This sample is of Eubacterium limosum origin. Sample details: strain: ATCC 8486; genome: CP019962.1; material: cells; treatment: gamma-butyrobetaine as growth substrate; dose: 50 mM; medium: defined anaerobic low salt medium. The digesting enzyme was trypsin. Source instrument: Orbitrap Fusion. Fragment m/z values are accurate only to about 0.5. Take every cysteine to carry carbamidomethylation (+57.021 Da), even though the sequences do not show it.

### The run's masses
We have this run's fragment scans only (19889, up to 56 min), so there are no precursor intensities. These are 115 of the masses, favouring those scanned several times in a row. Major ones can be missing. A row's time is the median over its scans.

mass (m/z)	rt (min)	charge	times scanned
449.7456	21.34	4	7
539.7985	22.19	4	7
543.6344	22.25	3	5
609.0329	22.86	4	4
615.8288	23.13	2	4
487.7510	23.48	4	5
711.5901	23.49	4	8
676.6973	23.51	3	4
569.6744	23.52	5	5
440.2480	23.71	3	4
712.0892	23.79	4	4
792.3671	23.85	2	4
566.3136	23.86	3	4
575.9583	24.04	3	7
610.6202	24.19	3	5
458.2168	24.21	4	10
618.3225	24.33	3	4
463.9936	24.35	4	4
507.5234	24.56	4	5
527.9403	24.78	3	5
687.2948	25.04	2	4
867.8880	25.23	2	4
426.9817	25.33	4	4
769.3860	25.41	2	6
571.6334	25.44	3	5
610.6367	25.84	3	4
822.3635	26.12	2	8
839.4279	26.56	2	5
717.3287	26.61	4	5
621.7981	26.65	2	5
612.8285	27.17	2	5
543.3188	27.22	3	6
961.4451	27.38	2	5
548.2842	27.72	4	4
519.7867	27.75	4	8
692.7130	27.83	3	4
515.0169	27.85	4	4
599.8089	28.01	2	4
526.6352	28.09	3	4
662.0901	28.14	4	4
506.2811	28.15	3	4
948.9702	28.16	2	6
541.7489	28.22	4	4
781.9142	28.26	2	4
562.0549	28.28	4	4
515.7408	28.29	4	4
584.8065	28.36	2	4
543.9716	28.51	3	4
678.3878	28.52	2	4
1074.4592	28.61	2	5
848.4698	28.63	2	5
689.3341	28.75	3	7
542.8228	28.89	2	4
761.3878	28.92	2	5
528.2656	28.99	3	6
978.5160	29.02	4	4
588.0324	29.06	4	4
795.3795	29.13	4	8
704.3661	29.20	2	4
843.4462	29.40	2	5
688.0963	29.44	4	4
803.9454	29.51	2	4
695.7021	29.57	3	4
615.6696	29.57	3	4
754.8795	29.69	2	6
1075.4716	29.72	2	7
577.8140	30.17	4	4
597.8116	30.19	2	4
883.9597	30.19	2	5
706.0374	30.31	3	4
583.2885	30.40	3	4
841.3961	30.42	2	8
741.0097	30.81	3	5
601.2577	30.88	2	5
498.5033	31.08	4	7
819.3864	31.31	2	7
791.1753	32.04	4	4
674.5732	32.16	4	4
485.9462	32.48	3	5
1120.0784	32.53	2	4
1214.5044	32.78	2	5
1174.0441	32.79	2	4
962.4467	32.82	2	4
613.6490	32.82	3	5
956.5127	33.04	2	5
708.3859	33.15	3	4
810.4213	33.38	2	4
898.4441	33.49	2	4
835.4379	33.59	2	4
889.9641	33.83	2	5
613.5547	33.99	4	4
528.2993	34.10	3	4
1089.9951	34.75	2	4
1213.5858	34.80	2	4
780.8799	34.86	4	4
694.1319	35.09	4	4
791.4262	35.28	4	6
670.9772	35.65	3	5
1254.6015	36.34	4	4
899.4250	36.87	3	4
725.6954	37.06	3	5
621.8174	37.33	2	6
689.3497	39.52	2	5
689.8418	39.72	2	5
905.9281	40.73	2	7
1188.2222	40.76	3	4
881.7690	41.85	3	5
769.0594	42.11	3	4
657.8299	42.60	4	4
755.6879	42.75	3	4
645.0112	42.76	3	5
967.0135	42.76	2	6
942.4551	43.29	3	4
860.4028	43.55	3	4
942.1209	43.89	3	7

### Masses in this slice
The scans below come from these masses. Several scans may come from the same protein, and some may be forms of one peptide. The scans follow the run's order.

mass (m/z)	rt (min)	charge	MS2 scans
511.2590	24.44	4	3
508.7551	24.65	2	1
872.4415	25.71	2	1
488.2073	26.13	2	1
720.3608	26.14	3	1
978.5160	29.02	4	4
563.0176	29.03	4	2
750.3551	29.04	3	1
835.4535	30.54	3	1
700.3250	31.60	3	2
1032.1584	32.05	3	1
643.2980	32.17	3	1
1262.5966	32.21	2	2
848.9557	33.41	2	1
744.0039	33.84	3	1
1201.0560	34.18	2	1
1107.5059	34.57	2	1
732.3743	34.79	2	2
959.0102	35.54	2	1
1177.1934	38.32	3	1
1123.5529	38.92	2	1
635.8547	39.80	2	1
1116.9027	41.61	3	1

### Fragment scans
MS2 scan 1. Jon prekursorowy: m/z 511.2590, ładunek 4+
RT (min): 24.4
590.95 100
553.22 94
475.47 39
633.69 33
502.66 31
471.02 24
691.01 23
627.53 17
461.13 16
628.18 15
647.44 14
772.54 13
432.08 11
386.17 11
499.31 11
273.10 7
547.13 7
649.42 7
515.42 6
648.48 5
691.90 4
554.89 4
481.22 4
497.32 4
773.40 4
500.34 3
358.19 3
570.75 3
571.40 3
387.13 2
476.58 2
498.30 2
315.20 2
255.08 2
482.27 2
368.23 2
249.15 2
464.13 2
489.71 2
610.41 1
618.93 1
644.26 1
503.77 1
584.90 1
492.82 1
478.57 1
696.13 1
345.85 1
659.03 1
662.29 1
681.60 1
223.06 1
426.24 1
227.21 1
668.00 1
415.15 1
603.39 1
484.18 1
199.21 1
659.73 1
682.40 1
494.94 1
Peak labels: 315.20 -> y3 +PAK, 554.89 -> y10++, 647.44 -> y12++ +GQ, 432.08 -> y12+++, 691.01 -> y13++ +S, 461.13 -> y13+++, 772.54 -> y14++ +Y, 553.22 -> y15+++ +I, 633.69 -> y17+++ +QL, 273.10 -> b3 +GSQ, 386.17 -> b4 +L, 499.31 -> b5 +I, 255.08 -> b3-H2O, 481.22 -> b5-H2O, 358.19 -> a4, 590.95 -> y16+++ or y5, 387.13 -> b4 isotope, 500.34 -> b5 isotope
Peptide call: GSQLIYSGQSHGHVFEPAK (confident, 99%)

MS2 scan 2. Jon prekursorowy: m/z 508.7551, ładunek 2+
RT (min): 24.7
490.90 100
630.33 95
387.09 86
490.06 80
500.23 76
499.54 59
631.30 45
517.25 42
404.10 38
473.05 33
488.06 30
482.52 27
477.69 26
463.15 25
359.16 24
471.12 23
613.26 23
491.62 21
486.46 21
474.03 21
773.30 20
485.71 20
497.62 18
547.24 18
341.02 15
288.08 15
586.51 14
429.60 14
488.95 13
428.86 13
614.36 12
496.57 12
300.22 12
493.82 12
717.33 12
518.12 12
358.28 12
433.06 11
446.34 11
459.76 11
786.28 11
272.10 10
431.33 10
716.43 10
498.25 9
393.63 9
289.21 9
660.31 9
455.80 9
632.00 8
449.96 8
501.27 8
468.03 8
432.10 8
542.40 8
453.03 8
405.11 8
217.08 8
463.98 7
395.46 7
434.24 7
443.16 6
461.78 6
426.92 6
Peak labels: 404.10 -> y3 +N[Deamidated]NR, 517.25 -> y4 +I, 630.33 -> y5 +L, 786.28 -> y7 +GV, 288.08 -> b3 +DDG, 387.09 -> b4 +V, 613.26 -> b6 +LI, 272.10 -> y2-NH3, 499.54 -> p-H2O++, 405.11 -> y3 isotope, 518.12 -> y4 isotope, 631.30 -> y5 isotope
Peptide call: DDGVLIN[Deamidated]NR (leaning, 75%); alternatively DDGVLINN[Deamidated]R (doubtful, 20%)
Same sequence; the site is what is uncertain.

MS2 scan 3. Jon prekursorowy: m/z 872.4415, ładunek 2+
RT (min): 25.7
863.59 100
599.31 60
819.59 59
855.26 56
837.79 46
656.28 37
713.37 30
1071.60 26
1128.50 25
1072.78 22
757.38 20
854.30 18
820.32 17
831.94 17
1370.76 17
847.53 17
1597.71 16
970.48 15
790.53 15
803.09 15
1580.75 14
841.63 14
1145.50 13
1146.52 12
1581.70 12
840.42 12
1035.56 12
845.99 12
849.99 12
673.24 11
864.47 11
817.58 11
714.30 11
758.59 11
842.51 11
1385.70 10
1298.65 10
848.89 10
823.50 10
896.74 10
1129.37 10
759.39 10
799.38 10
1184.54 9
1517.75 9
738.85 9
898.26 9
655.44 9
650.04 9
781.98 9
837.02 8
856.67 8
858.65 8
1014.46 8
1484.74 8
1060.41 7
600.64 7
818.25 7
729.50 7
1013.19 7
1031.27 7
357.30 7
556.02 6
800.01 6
Peak labels: 599.31 -> y5, 713.37 -> y6 +N, 970.48 -> y8 +EQ, 1071.60 -> y9 +T, 1184.54 -> y10 +L, 1298.65 -> y11 +N, 650.04 -> y11++, 1385.70 -> y12 +S, 673.24 -> b6, 1031.27 -> b9 +TEQ, 1145.50 -> b10 +N, 1370.76 -> b12 +PQ, 1484.74 -> b13 +N, 1597.71 -> b14 +I, 357.30 -> y3-NH3, 655.44 -> b6-H2O, 656.28 -> b6-NH3, 757.38 -> b7-NH3, 1014.46 -> b9-NH3, 1128.50 -> b10-NH3, 1580.75 -> b14-NH3, 863.59 -> p-H2O++, 714.30 -> y6 isotope, 1129.37 -> b10-NH3 isotope, 1581.70 -> b14-NH3 isotope
Peptide call: QVMSNLTEQNPQNIK (confident, 99%)

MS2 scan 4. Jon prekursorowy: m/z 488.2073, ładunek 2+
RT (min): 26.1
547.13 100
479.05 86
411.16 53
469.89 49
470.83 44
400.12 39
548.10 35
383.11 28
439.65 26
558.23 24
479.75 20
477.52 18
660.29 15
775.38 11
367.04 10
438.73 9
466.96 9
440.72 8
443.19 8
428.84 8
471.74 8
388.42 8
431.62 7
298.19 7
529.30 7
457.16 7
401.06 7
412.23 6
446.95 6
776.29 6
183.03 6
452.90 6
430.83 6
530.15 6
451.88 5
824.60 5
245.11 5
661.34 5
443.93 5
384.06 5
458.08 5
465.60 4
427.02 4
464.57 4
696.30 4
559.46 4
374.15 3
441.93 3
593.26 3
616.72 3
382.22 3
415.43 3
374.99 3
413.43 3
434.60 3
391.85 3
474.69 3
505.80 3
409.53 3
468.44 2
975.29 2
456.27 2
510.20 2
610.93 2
Peak labels: 400.12 -> y3 +HED, 547.13 -> y4 +F, 660.29 -> y5 +L, 775.38 -> y6 +D, 245.11 -> y2-H2O, 383.11 -> y3-NH3, 183.03 -> b2-H2O, 298.19 -> b3-H2O, 411.16 -> b4-H2O, 558.23 -> b5-H2O, 479.05 -> p-H2O++, 384.06 -> y3-NH3 isotope, 401.06 -> y3 isotope, 412.23 -> b4-H2O isotope, 548.10 -> y4 isotope, 661.34 -> y5 isotope, 776.29 -> y6 isotope
Peptide call: EADLFHED (confident, 99%)

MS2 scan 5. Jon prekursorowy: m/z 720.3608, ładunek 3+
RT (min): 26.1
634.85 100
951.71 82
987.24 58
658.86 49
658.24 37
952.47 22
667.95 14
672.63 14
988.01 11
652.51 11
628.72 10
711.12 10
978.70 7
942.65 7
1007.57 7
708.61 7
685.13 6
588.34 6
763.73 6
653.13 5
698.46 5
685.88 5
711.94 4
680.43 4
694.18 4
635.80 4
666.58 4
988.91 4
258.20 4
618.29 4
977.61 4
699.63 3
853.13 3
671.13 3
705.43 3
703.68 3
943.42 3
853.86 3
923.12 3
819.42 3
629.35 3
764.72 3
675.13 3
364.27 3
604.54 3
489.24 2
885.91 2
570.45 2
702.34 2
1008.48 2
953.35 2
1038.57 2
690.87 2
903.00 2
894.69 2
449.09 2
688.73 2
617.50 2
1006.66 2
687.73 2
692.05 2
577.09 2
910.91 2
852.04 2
Peak labels: 705.43 -> y7, 819.42 -> y8 +N, 977.61 -> y10 +GT, 903.00 -> y18++, 951.71 -> y19++ +P, 634.85 -> y19+++, 987.24 -> y20++ +A, 658.24 -> y20+++, 698.46 -> b7, 652.51 -> y20-H2O+++
Peptide call: SVAPVEDVKGEAGTNAGGMLEK (confident, 99%)

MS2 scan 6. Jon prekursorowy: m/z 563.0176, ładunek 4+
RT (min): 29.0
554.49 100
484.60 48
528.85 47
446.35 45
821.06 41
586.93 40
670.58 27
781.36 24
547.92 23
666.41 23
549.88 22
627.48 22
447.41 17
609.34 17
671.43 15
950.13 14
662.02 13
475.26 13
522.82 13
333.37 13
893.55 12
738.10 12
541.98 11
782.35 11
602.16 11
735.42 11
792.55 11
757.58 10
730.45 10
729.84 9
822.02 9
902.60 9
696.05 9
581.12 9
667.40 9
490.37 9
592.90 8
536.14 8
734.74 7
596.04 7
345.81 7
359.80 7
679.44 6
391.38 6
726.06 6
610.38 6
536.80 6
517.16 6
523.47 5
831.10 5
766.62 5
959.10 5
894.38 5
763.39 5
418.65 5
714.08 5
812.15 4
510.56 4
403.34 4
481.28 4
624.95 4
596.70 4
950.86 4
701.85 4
Peak labels: 333.37 -> y2 +WK, 446.35 -> y3 +L, 609.34 -> y4 +Y, 666.41 -> y5 +G, 781.36 -> y6 +D, 391.38 -> y6++, 766.62 -> y13++, 359.80 -> b6++, 403.34 -> b7++ +S, 627.48 -> b11++, 792.55 -> b14++ +SQD, 528.85 -> b14+++, 821.06 -> b15++ +G, 547.92 -> b15+++, 902.60 -> b16++ +Y, 959.10 -> b17++ +L, 763.39 -> y6-H2O, 757.58 -> y13-H2O++, 662.02 -> b12-H2O++, 893.55 -> b16-H2O++, 950.13 -> b17-H2O++, 447.41 -> y3 isotope, 610.38 -> y4 isotope, 667.40 -> y5 isotope, 782.35 -> y6 isotope
Peptide call: SSHVCFSTHPLSQDGYLWK (confident, 99%)

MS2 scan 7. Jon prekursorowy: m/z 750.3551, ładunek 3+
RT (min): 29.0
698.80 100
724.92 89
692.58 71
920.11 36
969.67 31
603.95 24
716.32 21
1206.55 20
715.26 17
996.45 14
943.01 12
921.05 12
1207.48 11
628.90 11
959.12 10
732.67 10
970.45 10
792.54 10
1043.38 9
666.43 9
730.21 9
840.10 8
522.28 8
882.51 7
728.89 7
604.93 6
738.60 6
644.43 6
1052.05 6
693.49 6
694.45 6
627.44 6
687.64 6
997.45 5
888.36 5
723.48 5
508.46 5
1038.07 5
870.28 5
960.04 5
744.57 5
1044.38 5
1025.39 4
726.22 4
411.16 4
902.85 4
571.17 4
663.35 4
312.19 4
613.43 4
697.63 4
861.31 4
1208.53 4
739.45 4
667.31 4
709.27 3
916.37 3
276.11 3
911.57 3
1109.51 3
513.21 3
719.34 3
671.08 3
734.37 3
Same neutral mass as scan 6, at another charge and at about the same time. The peaks in common include that scan's b11++, b14++, b17++ and y5.
Peak labels: 666.43 -> y5, 996.45 -> y8 +SQD, 1109.51 -> y9 +L, 1206.55 -> y10 +P, 603.95 -> y10++, 840.10 -> y14++, 920.11 -> y15++ +C, 969.67 -> y16++ +V, 1038.07 -> y17++ +H, 692.58 -> y17+++, 312.19 -> b3 +SSH, 411.16 -> b4 +V, 571.17 -> b5 +C, 1043.38 -> b9, 522.28 -> b9++, 627.44 -> b11++ +PL, 792.54 -> b14++ +SQD, 959.12 -> b17++ +GYL, 1052.05 -> b18++ +W, 888.36 -> b8-H2O, 1025.39 -> b9-H2O, 667.31 -> y5 isotope, 997.45 -> y8 isotope, 1044.38 -> b9 isotope, 1207.48 -> y10 isotope
Peptide call: SSHVCFSTHPLSQDGYLWK (confident, 99%)

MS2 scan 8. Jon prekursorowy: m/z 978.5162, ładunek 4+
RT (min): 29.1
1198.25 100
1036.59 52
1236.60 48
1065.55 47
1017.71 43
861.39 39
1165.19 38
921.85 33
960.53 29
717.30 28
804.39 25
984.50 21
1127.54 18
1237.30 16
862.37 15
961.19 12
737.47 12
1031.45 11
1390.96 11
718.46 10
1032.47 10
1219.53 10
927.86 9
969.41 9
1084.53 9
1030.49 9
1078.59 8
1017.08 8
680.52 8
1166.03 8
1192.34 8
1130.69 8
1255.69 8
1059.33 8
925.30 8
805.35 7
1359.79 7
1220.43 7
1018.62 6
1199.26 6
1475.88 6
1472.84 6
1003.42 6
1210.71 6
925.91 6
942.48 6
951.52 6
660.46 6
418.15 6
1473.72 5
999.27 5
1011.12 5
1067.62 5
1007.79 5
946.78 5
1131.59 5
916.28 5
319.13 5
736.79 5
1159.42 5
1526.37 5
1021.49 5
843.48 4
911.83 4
Peak labels: none
Peptide call: no reliable match

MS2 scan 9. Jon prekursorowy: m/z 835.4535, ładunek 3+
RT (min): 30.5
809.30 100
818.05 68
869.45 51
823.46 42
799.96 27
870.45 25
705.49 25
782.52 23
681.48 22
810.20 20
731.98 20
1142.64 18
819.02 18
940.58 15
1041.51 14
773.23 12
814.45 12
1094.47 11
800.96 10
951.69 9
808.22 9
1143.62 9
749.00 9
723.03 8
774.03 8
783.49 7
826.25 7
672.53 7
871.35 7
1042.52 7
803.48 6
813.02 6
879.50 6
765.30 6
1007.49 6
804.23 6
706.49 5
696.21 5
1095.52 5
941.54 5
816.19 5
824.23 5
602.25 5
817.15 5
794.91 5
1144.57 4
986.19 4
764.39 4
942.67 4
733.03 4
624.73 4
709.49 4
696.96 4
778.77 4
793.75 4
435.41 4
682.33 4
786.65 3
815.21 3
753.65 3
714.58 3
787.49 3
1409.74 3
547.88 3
Peak labels: 602.25 -> y6, 869.45 -> y9 +PAV, 435.41 -> y9++, 940.58 -> y10 +A, 1041.51 -> y11 +T, 1142.64 -> y12 +T, 1409.74 -> y15 +PGL, 705.49 -> y15++, 749.00 -> y16++ +S, 813.02 -> y17++ +Q, 879.50 -> b8, 1007.49 -> b9 +Q, 1094.47 -> b10 +S, 547.88 -> b10++, 624.73 -> b12++ +PG, 681.48 -> b13++ +L, 731.98 -> b14++ +T, 782.52 -> b15++ +T, 818.05 -> b16++ +A, 951.69 -> b19++ +PAV, 723.03 -> b14-H2O++, 809.30 -> b16-H2O++ or b16-NH3++, 870.45 -> y9 isotope, 941.54 -> y10 isotope, 1042.52 -> y11 isotope, 1095.52 -> b10 isotope
Peptide call: NLIHCAGIQSPGLTTAPAVAVDVAK via the M+1 peak (fairly confident, 90%)

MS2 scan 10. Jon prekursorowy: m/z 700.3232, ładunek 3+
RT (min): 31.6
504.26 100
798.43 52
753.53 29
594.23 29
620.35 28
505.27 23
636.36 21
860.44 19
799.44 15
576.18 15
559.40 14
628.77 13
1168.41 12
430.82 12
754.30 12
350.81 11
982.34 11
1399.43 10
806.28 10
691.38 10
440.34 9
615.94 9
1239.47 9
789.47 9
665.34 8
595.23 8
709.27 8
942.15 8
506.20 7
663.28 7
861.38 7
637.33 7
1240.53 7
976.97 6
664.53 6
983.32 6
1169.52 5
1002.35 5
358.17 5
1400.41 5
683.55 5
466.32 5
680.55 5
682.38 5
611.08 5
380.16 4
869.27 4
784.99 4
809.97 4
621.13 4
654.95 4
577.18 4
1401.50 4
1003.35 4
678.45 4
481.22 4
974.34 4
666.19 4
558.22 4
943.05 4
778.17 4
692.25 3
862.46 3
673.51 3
Peak labels: 504.26 -> y4, 350.81 -> y6++ +PV, 860.44 -> y7 +C, 430.82 -> y7++, 466.32 -> y8++ +A, 559.40 -> y10++ +GE, 615.94 -> y11++ +L, 753.53 -> y13++ +DC, 809.97 -> y14++ +L, 380.16 -> b3 +SEY, 481.22 -> b4 +T, 594.23 -> b5 +L, 709.27 -> b6 +D, 869.27 -> b7 +C, 982.34 -> b8 +L, 1168.41 -> b10 +GE, 1239.47 -> b11 +A, 620.35 -> b11++, 1399.43 -> b12 +C, 798.43 -> b14++ +PV, 976.97 -> b17++ +PLM[Oxidation], 682.38 -> y6-H2O, 789.47 -> b14-H2O++, 691.38 -> b12-H2O++ or b6-H2O, 505.27 -> y4 isotope, 595.23 -> b5 isotope, 861.38 -> y7 isotope, 983.32 -> b8 isotope, 1169.52 -> b10 isotope, 1240.53 -> b11 isotope, 1400.41 -> b12 isotope
Peptide call: SEYTLDCLGEACPVPLM[Oxidation]K (confident, 99%)

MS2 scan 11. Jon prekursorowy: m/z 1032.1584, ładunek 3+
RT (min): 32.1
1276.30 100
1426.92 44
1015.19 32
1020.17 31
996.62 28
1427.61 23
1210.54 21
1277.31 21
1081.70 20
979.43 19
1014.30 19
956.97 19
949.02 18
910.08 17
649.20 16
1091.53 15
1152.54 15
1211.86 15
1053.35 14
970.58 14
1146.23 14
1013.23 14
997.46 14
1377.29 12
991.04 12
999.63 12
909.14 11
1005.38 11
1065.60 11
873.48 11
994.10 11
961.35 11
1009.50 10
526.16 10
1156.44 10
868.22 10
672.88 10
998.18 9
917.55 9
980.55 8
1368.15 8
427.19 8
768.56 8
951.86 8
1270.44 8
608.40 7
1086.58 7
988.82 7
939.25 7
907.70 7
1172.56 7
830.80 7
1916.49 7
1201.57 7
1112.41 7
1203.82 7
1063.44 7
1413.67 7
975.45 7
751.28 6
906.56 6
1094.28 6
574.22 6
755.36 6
Peak labels: 574.22 -> y5, 917.55 -> y8 +NND, 608.40 -> y11++ +NAL, 672.88 -> y12++ +E, 996.62 -> y18++, 1053.35 -> y19++ +L, 1081.70 -> y20++ +G, 1210.54 -> y22++ +EE, 1276.30 -> y23++ +M, 1426.92 -> y26++ +STI, 1201.57 -> y22-H2O++, 526.16 -> b5-NH3, 1172.56 -> b11-NH3, 1146.23 -> y21++ or b21++
Peptide call: QLSTIMEEGLSSEESQENALNNDADLKK via the M+1 peak (leaning, 75%); alternatively Q[Deamidated]LSTIMEEGLSSEESQENALNNDADLKK (doubtful, 10%)
Either deamidation, or the instrument picked a heavier isotope.

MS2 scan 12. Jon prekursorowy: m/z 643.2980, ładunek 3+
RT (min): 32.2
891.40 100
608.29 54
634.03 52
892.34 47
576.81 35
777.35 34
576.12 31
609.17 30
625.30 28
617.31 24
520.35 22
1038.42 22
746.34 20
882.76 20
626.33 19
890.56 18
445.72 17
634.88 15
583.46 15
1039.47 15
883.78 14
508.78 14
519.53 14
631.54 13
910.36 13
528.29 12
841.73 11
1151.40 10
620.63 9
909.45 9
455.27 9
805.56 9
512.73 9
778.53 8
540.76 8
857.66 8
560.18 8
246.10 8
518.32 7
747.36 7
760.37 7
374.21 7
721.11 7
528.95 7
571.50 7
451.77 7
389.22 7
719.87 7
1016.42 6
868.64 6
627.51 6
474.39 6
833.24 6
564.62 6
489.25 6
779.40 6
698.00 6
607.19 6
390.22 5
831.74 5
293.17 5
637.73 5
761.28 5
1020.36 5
Peak labels: none
Peptide call: unknown

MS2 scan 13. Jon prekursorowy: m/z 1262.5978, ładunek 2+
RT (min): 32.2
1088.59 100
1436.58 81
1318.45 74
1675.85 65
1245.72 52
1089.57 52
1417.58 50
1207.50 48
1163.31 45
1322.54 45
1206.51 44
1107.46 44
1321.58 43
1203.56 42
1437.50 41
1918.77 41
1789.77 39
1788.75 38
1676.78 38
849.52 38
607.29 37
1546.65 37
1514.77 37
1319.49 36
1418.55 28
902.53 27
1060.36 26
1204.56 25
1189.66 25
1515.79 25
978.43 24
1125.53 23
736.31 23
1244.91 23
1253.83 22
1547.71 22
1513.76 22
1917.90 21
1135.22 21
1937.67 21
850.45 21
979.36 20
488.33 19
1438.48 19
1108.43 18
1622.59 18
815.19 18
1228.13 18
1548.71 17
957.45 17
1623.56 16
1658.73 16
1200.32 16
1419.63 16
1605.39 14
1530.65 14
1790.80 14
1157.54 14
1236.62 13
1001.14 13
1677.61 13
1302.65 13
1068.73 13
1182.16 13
Peak labels: 488.33 -> y4, 902.53 -> y7 +WEV, 1088.59 -> y9 +GE, 1203.56 -> y10 +D, 1318.45 -> y11 +D, 1417.58 -> y12 +V, 1546.65 -> y13 +E, 1675.85 -> y14 +E, 1788.75 -> y15 +I, 1917.90 -> y16 +E, 1163.31 -> y20++, 607.29 -> b6, 736.31 -> b7 +E, 849.52 -> b8 +I, 978.43 -> b9 +E, 1107.46 -> b10 +E, 1206.51 -> b11 +V, 1321.58 -> b12 +D, 1436.58 -> b13 +D, 1622.59 -> b15 +GE, 1937.67 -> b17 +WE, 1189.66 -> b21++, 1658.73 -> y14-NH3, 1253.83 -> p-H2O++, 850.45 -> b8 isotope, 1089.57 -> y9 isotope, 1108.43 -> b10 isotope, 1204.56 -> y10 isotope, 1319.49 -> y11 isotope, 1437.50 -> b13 isotope, 1547.71 -> y13 isotope, 1623.56 -> b15 isotope, 1676.78 -> y14 isotope, 1789.77 -> y15 isotope
Peptide call: AQGHNVEIEEVDDGEWEVVIEK (confident, 99%)

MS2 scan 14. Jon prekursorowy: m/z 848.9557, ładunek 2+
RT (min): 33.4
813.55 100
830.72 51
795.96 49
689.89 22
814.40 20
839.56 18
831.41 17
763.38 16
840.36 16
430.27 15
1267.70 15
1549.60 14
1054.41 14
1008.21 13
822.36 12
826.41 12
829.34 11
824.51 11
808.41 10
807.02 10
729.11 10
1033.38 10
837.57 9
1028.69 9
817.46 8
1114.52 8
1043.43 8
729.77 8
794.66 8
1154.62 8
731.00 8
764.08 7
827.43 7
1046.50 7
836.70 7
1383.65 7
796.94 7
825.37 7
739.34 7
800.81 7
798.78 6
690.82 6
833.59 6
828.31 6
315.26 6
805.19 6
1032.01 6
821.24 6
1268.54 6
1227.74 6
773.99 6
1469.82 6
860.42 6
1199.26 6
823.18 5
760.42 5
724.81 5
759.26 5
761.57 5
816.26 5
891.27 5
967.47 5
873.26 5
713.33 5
Peak labels: none
Peptide call: not identified

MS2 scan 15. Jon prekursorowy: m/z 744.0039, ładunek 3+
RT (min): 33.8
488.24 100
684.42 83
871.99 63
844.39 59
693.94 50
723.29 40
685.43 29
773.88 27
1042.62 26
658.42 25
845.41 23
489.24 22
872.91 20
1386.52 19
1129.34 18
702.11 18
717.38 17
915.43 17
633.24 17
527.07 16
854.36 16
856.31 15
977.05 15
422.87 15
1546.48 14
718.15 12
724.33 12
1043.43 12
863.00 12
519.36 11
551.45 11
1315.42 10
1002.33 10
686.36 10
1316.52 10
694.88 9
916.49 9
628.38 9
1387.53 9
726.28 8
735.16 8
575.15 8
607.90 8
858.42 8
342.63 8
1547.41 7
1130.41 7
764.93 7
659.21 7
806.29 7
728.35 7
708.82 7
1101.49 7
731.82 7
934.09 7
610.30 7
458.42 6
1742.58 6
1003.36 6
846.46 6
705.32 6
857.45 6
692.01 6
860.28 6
Peak labels: 488.24 -> y4, 684.42 -> y6 +PV, 342.63 -> y6++, 844.39 -> y7 +C, 422.87 -> y7++, 915.43 -> y8 +A, 458.42 -> y8++, 1101.49 -> y10 +GE, 551.45 -> y10++, 607.90 -> y11++ +L, 934.09 -> y16++, 527.07 -> b4, 856.31 -> b7 +TLD, 1129.34 -> b9 +CL, 1315.42 -> b11 +GE, 658.42 -> b11++, 1386.52 -> b12 +A, 693.94 -> b12++, 1546.48 -> b13 +C, 773.88 -> b13++, 1742.58 -> b15 +PV, 871.99 -> b15++, 977.05 -> b17++ +PL, 1042.62 -> b18++ +M, 610.30 -> b5-H2O, 723.29 -> b6-H2O, 764.93 -> b13-H2O++, 863.00 -> b15-H2O++, 489.24 -> y4 isotope, 685.43 -> y6 isotope, 724.33 -> b6-H2O isotope, 845.41 -> y7 isotope, 857.45 -> b7 isotope, 916.49 -> y8 isotope, 1130.41 -> b9 isotope, 1316.52 -> b11 isotope, 1387.53 -> b12 isotope, 1547.41 -> b13 isotope
Peptide call: M[Oxidation]SEYTLDCLGEACPVPLMK (confident, 99%)

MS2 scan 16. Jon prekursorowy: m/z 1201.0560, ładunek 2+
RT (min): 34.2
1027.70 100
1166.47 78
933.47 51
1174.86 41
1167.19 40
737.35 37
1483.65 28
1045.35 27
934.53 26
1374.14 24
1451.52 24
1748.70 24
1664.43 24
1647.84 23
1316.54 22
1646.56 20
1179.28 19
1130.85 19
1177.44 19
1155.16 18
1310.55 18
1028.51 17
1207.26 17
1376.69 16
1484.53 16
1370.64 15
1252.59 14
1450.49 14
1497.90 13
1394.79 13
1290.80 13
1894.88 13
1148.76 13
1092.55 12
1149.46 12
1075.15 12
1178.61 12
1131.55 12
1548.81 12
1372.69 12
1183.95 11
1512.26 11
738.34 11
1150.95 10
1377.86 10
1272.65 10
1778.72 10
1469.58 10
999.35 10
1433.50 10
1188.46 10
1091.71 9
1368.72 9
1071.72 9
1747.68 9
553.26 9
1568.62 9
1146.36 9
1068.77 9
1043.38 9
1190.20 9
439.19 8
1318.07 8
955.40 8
Peak labels: 439.19 -> y3 +YEK, 553.26 -> y4 +N, 737.35 -> y6 +IA, 933.47 -> y8 +PV, 1483.65 -> y13, 1747.68 -> y15 +TY, 1894.88 -> y16 +F, 1310.55 -> b11, 1177.44 -> b10-H2O, 1450.49 -> b13-H2O, 1451.52 -> b13-NH3, 1091.71 -> y19-H2O++ or y10, 934.53 -> y8 isotope, 1178.61 -> b10-H2O isotope, 1484.53 -> y13 isotope
Peptide call: SNTGFFTYNYDGTPVIANYEK (fairly confident, 90%)

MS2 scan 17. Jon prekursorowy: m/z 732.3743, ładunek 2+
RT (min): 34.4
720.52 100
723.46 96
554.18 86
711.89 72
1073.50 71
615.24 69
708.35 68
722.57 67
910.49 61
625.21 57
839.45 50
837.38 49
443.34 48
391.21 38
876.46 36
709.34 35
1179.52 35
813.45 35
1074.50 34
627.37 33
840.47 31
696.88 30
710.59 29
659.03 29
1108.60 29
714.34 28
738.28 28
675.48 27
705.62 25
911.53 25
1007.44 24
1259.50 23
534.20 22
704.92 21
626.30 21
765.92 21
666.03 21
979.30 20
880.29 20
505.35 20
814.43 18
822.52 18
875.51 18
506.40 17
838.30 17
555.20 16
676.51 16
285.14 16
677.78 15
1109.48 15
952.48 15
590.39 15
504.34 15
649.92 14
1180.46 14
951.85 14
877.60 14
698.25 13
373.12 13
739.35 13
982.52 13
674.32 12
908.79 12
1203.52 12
Peak labels: 391.21 -> y4, 554.18 -> y5 +Y, 625.21 -> y6 +A, 738.28 -> y7 +L, 837.38 -> y8 +V, 1007.44 -> y10 +GL, 1108.60 -> y11 +T, 1179.52 -> y12 +A, 285.14 -> b3 +NAV, 627.37 -> b7, 839.45 -> b9 +VL, 910.49 -> b10 +A, 1073.50 -> b11 +Y, 1259.50 -> b13 +GE, 373.12 -> y4-H2O, 708.35 -> b8-H2O, 822.52 -> b9-NH3, 723.46 -> p-H2O++, 555.20 -> y5 isotope, 626.30 -> y6 isotope, 709.34 -> b8-H2O isotope, 739.35 -> y7 isotope, 838.30 -> y8 isotope, 840.47 -> b9 isotope, 911.53 -> b10 isotope, 1074.50 -> b11 isotope, 1109.48 -> y11 isotope, 1180.46 -> y12 isotope
Peptide call: NAVATGLVLAYGEGE (confident, 99%)

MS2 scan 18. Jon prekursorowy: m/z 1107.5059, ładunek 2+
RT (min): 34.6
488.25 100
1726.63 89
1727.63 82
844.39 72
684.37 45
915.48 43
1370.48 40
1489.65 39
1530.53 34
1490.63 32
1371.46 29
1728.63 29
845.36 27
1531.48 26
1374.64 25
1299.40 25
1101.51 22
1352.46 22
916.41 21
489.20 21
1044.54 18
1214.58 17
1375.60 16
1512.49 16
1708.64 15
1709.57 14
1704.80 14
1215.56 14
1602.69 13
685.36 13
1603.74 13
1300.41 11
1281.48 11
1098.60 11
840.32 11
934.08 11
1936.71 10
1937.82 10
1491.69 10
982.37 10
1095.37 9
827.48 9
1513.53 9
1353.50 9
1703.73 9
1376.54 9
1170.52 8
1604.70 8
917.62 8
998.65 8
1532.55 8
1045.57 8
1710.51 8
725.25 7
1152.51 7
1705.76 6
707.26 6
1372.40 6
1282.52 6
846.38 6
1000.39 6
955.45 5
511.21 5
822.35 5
Against scan 15, the neutral mass is about 15.99 Da lighter. Recurring here: that scan's y4, y6, y7, y8, y10 and y16++. Moved by the same mass: scan 15's b4 to 511.21, b7 to 840.32, b11 to 1299.40, b12 to 1370.48, b13 to 1530.53.
Peak labels: 488.25 -> y4, 684.37 -> y6 +PV, 844.39 -> y7 +C, 915.48 -> y8 +A, 1044.54 -> y9 +E, 1101.51 -> y10 +G, 1214.58 -> y11 +L, 1374.64 -> y12 +C, 1489.65 -> y13 +D, 1602.69 -> y14 +L, 1703.73 -> y15 +T, 934.08 -> y16++ +Y, 998.65 -> y17++ +E, 511.21 -> b4, 725.25 -> b6 +TL, 840.32 -> b7 +D, 1000.39 -> b8 +C, 1170.52 -> b10 +LG, 1299.40 -> b11 +E, 1370.48 -> b12 +A, 1530.53 -> b13 +C, 1726.63 -> b15 +PV, 1936.71 -> b17 +PL, 707.26 -> b6-H2O, 822.35 -> b7-H2O, 982.37 -> b8-H2O, 1095.37 -> b9-H2O, 1152.51 -> b10-H2O, 1281.48 -> b11-H2O, 1352.46 -> b12-H2O, 1512.49 -> b13-H2O, 1708.64 -> b15-H2O, 1098.60 -> p-H2O++, 489.20 -> y4 isotope, 685.36 -> y6 isotope, 845.36 -> y7 isotope, 916.41 -> y8 isotope, 1045.57 -> y9 isotope, 1215.56 -> y11 isotope, 1282.52 -> b11-H2O isotope, 1300.41 -> b11 isotope, 1353.50 -> b12-H2O isotope, 1371.46 -> b12 isotope, 1375.60 -> y12 isotope, 1490.63 -> y13 isotope, 1513.53 -> b13-H2O isotope, 1531.48 -> b13 isotope, 1603.74 -> y14 isotope, 1709.57 -> b15-H2O isotope, 1727.63 -> b15 isotope, 1937.82 -> b17 isotope
Peptide call: MSEYTLDCLGEACPVPLMK (confident, 99%)

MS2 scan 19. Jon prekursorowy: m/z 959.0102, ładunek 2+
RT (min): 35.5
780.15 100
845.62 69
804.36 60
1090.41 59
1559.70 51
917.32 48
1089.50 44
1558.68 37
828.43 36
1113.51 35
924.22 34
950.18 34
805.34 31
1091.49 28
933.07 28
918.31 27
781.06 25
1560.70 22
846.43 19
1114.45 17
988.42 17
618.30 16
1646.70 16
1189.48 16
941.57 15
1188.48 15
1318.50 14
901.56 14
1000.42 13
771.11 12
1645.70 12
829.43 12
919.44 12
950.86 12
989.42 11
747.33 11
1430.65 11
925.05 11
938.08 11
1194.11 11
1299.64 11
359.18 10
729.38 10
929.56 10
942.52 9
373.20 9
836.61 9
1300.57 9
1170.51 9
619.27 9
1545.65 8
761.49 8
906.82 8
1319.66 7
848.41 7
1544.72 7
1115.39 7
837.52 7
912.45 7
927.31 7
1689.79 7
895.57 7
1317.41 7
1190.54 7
Peak labels: 359.18 -> y3 +LAR, 761.49 -> y7, 848.41 -> y8 +S, 1090.41 -> y11 +GNA, 1318.50 -> y13 +DI, 1559.70 -> y16 +AGI, 780.15 -> y16++, 1558.68 -> b16, 950.18 -> p-H2O++, 1091.49 -> y11 isotope, 1319.66 -> y13 isotope, 1560.70 -> y16 isotope
Peptide call: MIIAGIDIGNASTETALAR (fairly confident, 90%)

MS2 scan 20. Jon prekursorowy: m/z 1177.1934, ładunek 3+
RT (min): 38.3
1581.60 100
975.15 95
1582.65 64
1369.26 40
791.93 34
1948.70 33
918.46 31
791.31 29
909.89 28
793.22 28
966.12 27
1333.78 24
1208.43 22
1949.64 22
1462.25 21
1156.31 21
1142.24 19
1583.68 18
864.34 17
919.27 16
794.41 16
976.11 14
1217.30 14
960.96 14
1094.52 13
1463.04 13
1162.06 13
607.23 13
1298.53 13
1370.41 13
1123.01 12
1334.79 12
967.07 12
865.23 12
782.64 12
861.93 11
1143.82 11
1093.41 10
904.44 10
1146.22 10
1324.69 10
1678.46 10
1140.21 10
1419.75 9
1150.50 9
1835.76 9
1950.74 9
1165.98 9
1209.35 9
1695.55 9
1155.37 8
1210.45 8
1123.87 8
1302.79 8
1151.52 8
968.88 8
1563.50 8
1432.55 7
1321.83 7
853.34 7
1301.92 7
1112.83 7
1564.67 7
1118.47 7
Peak labels: 607.23 -> y5, 793.22 -> y7 +GE, 864.34 -> y8 +A, 1093.41 -> y10 +TQ, 1208.43 -> y11 +D, 1581.60 -> y14 +PYL, 791.31 -> y14++, 904.44 -> y16++ +LL, 968.88 -> y17++ +E, 1301.92 -> y23++, 1155.37 -> b10, 861.93 -> b15++, 1835.76 -> b16 +L, 918.46 -> b16++, 1948.70 -> b17 +L, 975.15 -> b17++, 1333.78 -> b23++, 1369.26 -> b24++ +A, 1462.25 -> b26++ +GE, 1678.46 -> b30++, 1563.50 -> y14-H2O, 1324.69 -> b23-H2O++, 794.41 -> y7 isotope, 865.23 -> y8 isotope, 1209.35 -> y11 isotope, 1582.65 -> y14 isotope, 1949.64 -> b17 isotope
Peptide call: EWTMAHN[Deamidated]GNIYSGMELLPYLDTQAGETDSER (leaning, 65%); alternatively EWTMAHNGN[Deamidated]IYSGMELLPYLDTQAGETDSER (doubtful, 10%)
Same sequence; the site is what is uncertain.

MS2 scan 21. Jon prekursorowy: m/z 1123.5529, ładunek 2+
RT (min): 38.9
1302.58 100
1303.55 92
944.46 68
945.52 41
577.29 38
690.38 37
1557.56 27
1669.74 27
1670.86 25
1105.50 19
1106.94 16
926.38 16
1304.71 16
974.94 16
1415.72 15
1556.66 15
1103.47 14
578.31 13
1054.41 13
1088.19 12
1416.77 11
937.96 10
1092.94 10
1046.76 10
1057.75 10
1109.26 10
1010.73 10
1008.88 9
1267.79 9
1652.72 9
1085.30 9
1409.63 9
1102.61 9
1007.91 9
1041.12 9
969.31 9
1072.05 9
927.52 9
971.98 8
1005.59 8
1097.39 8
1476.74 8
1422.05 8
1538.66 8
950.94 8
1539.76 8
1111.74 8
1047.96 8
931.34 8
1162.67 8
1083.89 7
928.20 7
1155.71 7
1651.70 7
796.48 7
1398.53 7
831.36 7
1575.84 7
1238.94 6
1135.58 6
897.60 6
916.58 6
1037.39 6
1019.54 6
Peak labels: 577.29 -> y5, 690.38 -> y6 +L, 1005.59 -> y9 +DTV, 1302.58 -> y12 +PAE, 1415.72 -> y13 +L, 831.36 -> b7, 944.46 -> b8 +L, 1556.66 -> b14, 1669.74 -> b15 +L, 926.38 -> b8-H2O, 1538.66 -> b14-H2O, 1651.70 -> b15-H2O, 578.31 -> y5 isotope, 927.52 -> b8-H2O isotope, 945.52 -> b8 isotope, 1303.55 -> y12 isotope, 1416.77 -> y13 isotope, 1539.76 -> b14-H2O isotope, 1670.86 -> b15 isotope
Peptide call: DIEEWSALPAEDTVLPAFSR (fairly confident, 90%)

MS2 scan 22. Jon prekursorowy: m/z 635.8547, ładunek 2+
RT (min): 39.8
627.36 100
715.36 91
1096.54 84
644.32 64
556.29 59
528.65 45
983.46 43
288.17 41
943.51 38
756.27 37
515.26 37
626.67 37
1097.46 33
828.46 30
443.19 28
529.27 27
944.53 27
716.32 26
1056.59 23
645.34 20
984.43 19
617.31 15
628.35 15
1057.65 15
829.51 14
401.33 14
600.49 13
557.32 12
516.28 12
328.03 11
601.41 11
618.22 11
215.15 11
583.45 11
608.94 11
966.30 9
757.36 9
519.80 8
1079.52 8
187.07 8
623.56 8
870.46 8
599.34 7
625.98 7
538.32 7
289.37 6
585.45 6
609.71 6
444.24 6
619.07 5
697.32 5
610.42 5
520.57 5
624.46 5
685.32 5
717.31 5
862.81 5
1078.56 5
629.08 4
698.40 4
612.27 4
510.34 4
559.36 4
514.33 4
Peak labels: 288.17 -> y2 +LR, 401.33 -> y3 +I, 515.26 -> y4 +N, 644.32 -> y5 +E, 715.36 -> y6 +A, 828.46 -> y7 +L, 943.51 -> y8 +D, 1056.59 -> y9 +L, 528.65 -> y9++, 215.15 -> b2 +DV, 328.03 -> b3 +L, 443.19 -> b4 +D, 556.29 -> b5 +L, 756.27 -> b7 +AE, 870.46 -> b8 +N, 983.46 -> b9 +I, 1096.54 -> b10 +L, 697.32 -> y6-H2O, 519.80 -> y9-H2O++, 538.32 -> b5-H2O, 1078.56 -> b10-H2O, 1079.52 -> b10-NH3, 187.07 -> a2, 599.34 -> a6, 626.67 -> p-H2O++, 444.24 -> b4 isotope, 516.28 -> y4 isotope, 557.32 -> b5 isotope, 645.34 -> y5 isotope, 716.32 -> y6 isotope, 757.36 -> b7 isotope, 829.51 -> y7 isotope, 944.53 -> y8 isotope, 984.43 -> b9 isotope, 1057.65 -> y9 isotope, 1097.46 -> b10 isotope
Peptide call: DVLDLAENILR (confident, 99%)

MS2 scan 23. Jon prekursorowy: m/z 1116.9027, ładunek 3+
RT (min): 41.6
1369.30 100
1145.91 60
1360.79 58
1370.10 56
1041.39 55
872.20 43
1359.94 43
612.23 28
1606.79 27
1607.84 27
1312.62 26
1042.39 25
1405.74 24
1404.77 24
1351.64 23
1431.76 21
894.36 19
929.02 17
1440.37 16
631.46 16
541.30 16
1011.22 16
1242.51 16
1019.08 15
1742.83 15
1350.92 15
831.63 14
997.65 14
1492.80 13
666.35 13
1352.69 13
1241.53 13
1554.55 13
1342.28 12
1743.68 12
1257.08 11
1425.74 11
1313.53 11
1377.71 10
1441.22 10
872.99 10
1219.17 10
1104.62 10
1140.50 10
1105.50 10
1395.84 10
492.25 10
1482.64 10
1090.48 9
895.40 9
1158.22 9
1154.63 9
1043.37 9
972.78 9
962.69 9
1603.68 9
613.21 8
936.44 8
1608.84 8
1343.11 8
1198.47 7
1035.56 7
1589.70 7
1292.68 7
Peak labels: 492.25 -> y4, 666.35 -> y6 +SS, 894.36 -> y8 +DL, 1041.39 -> y9 +F, 1140.50 -> y10 +V, 1241.53 -> y11 +T, 1312.62 -> y12 +A, 1425.74 -> y13 +I, 1482.64 -> y14 +G, 1742.83 -> y16 +PY, 872.20 -> y16++, 929.02 -> y17++ +N, 972.78 -> y18++ +S, 1257.08 -> y23++, 1369.30 -> y26++ +PGA, 1404.77 -> y27++ +A, 1440.37 -> y28++ +A, 1554.55 -> y30++ +EV, 1603.68 -> y31++ +V, 541.30 -> b6, 612.23 -> b7 +A, 936.44 -> b11, 1035.56 -> b12 +V, 1292.68 -> b14 +EQ, 1405.74 -> b15 +L, 1492.80 -> b16 +S, 1606.79 -> b17 +N, 962.69 -> b20++ +PYG, 1019.08 -> b21++ +I, 1154.63 -> b24++ +ATV, 1342.28 -> b27++ +FDL, 1395.84 -> y27-H2O++, 1589.70 -> b17-NH3, 1145.91 -> b24-H2O++, 1219.17 -> b25-H2O++, 1377.71 -> a15, 613.21 -> b7 isotope, 895.40 -> y8 isotope, 1042.39 -> y9 isotope, 1313.53 -> y12 isotope, 1607.84 -> b17 isotope, 1743.68 -> y16 isotope
Peptide call: AAVEVAAPGAVVEQLSNPYGIATVFDLSSDETK (confident, 99%)

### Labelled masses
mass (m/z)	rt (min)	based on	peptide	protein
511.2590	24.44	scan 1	GSQLIYSGQSHGHVFEPAK	Class II glutamine amidotransferase (A0ABT5UKW5)
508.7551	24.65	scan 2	DDGVLIN[Deamidated]NR (site uncertain)	Diol dehydratase reactivase subunit alpha (A0AAC9QSZ1)
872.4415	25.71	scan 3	QVMSNLTEQNPQNIK	Diol dehydratase reactivase subunit alpha (A0AAC9QSZ1)
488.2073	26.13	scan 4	EADLFHED	GGDEF domain-containing protein (A0AAC9W3X0)
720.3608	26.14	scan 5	SVAPVEDVKGEAGTNAGGMLEK	Diol dehydratase reactivase subunit alpha (A0AAC9QSZ1)
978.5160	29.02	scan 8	no label	-
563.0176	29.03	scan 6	SSHVCFSTHPLSQDGYLWK	Class II glutamine amidotransferase (A0ABT5UKW5)
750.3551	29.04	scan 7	SSHVCFSTHPLSQDGYLWK	Class II glutamine amidotransferase (A0ABT5UKW5)
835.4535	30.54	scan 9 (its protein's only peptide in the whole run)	NLIHCAGIQSPGLTTAPAVAVDVAK via the M+1 peak	FAD/NAD(P)-binding oxidoreductase (A0AAC9W2I2) (rests on one peptide)
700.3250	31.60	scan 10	SEYTLDCLGEACPVPLM[Oxidation]K	Response regulator SirA (A0AAC9QRZ5)
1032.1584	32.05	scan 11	QLSTIMEEGLSSEESQENALNNDADLKK via the M+1 peak (uncertain)	GGDEF domain-containing protein (A0AAC9W3X0)
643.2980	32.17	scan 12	no label	-
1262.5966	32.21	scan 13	AQGHNVEIEEVDDGEWEVVIEK	Response regulator SirA (A0AAC9QRZ5)
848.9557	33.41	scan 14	no label	-
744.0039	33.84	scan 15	M[Oxidation]SEYTLDCLGEACPVPLMK	Response regulator SirA (A0AAC9QRZ5)
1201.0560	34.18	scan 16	SNTGFFTYNYDGTPVIANYEK	GGDEF domain-containing protein (A0AAC9W3X0)
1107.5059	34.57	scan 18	MSEYTLDCLGEACPVPLMK	Response regulator SirA (A0AAC9QRZ5)
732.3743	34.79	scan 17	NAVATGLVLAYGEGE	Diol dehydratase reactivase subunit alpha (A0AAC9QSZ1)
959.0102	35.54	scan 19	MIIAGIDIGNASTETALAR	Diol dehydratase reactivase subunit alpha (A0AAC9QSZ1)
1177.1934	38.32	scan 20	EWTMAHN[Deamidated]GNIYSGMELLPYLDTQAGETDSER (uncertain)	Class II glutamine amidotransferase (A0ABT5UKW5), if the peptide is right
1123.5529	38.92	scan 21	DIEEWSALPAEDTVLPAFSR	Electron transfer flavoprotein alpha/beta-subunit N-terminal domain-containing protein (A0AAC9QVD5)
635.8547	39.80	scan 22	DVLDLAENILR	GGDEF domain-containing protein (A0AAC9W3X0)
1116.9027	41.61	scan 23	AAVEVAAPGAVVEQLSNPYGIATVFDLSSDETK	Diol dehydratase reactivase subunit alpha (A0AAC9QSZ1)

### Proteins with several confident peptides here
- Scans 1, 6 and 7: 2 peptides of Class II glutamine amidotransferase (PTZ04_04750, A0ABT5UKW5). These scans cover residues 199-217 and 229-247 of its 258 residues. Scan 20 may belong here too.
- Scans 2, 3, 5, 17, 19 and 23: 6 peptides of Diol dehydratase reactivase subunit alpha (B2M23_06150, A0AAC9QSZ1). These scans cover residues 1-19, 164-172, 195-227, 288-309, 312-326 and 590-604 of its 604 residues.
- Scans 4, 11, 16 and 22: 4 peptides of GGDEF domain-containing protein (B2M23_12565, A0AAC9W3X0). These scans cover residues 209-236, 248-268, 472-482 and 541-548 of its 548 residues.
- Scans 10, 13, 15 and 18: 3 peptides of Response regulator SirA (B2M23_03320, A0AAC9QRZ5). These scans cover residues 1-19 and 52-73 of its 75 residues.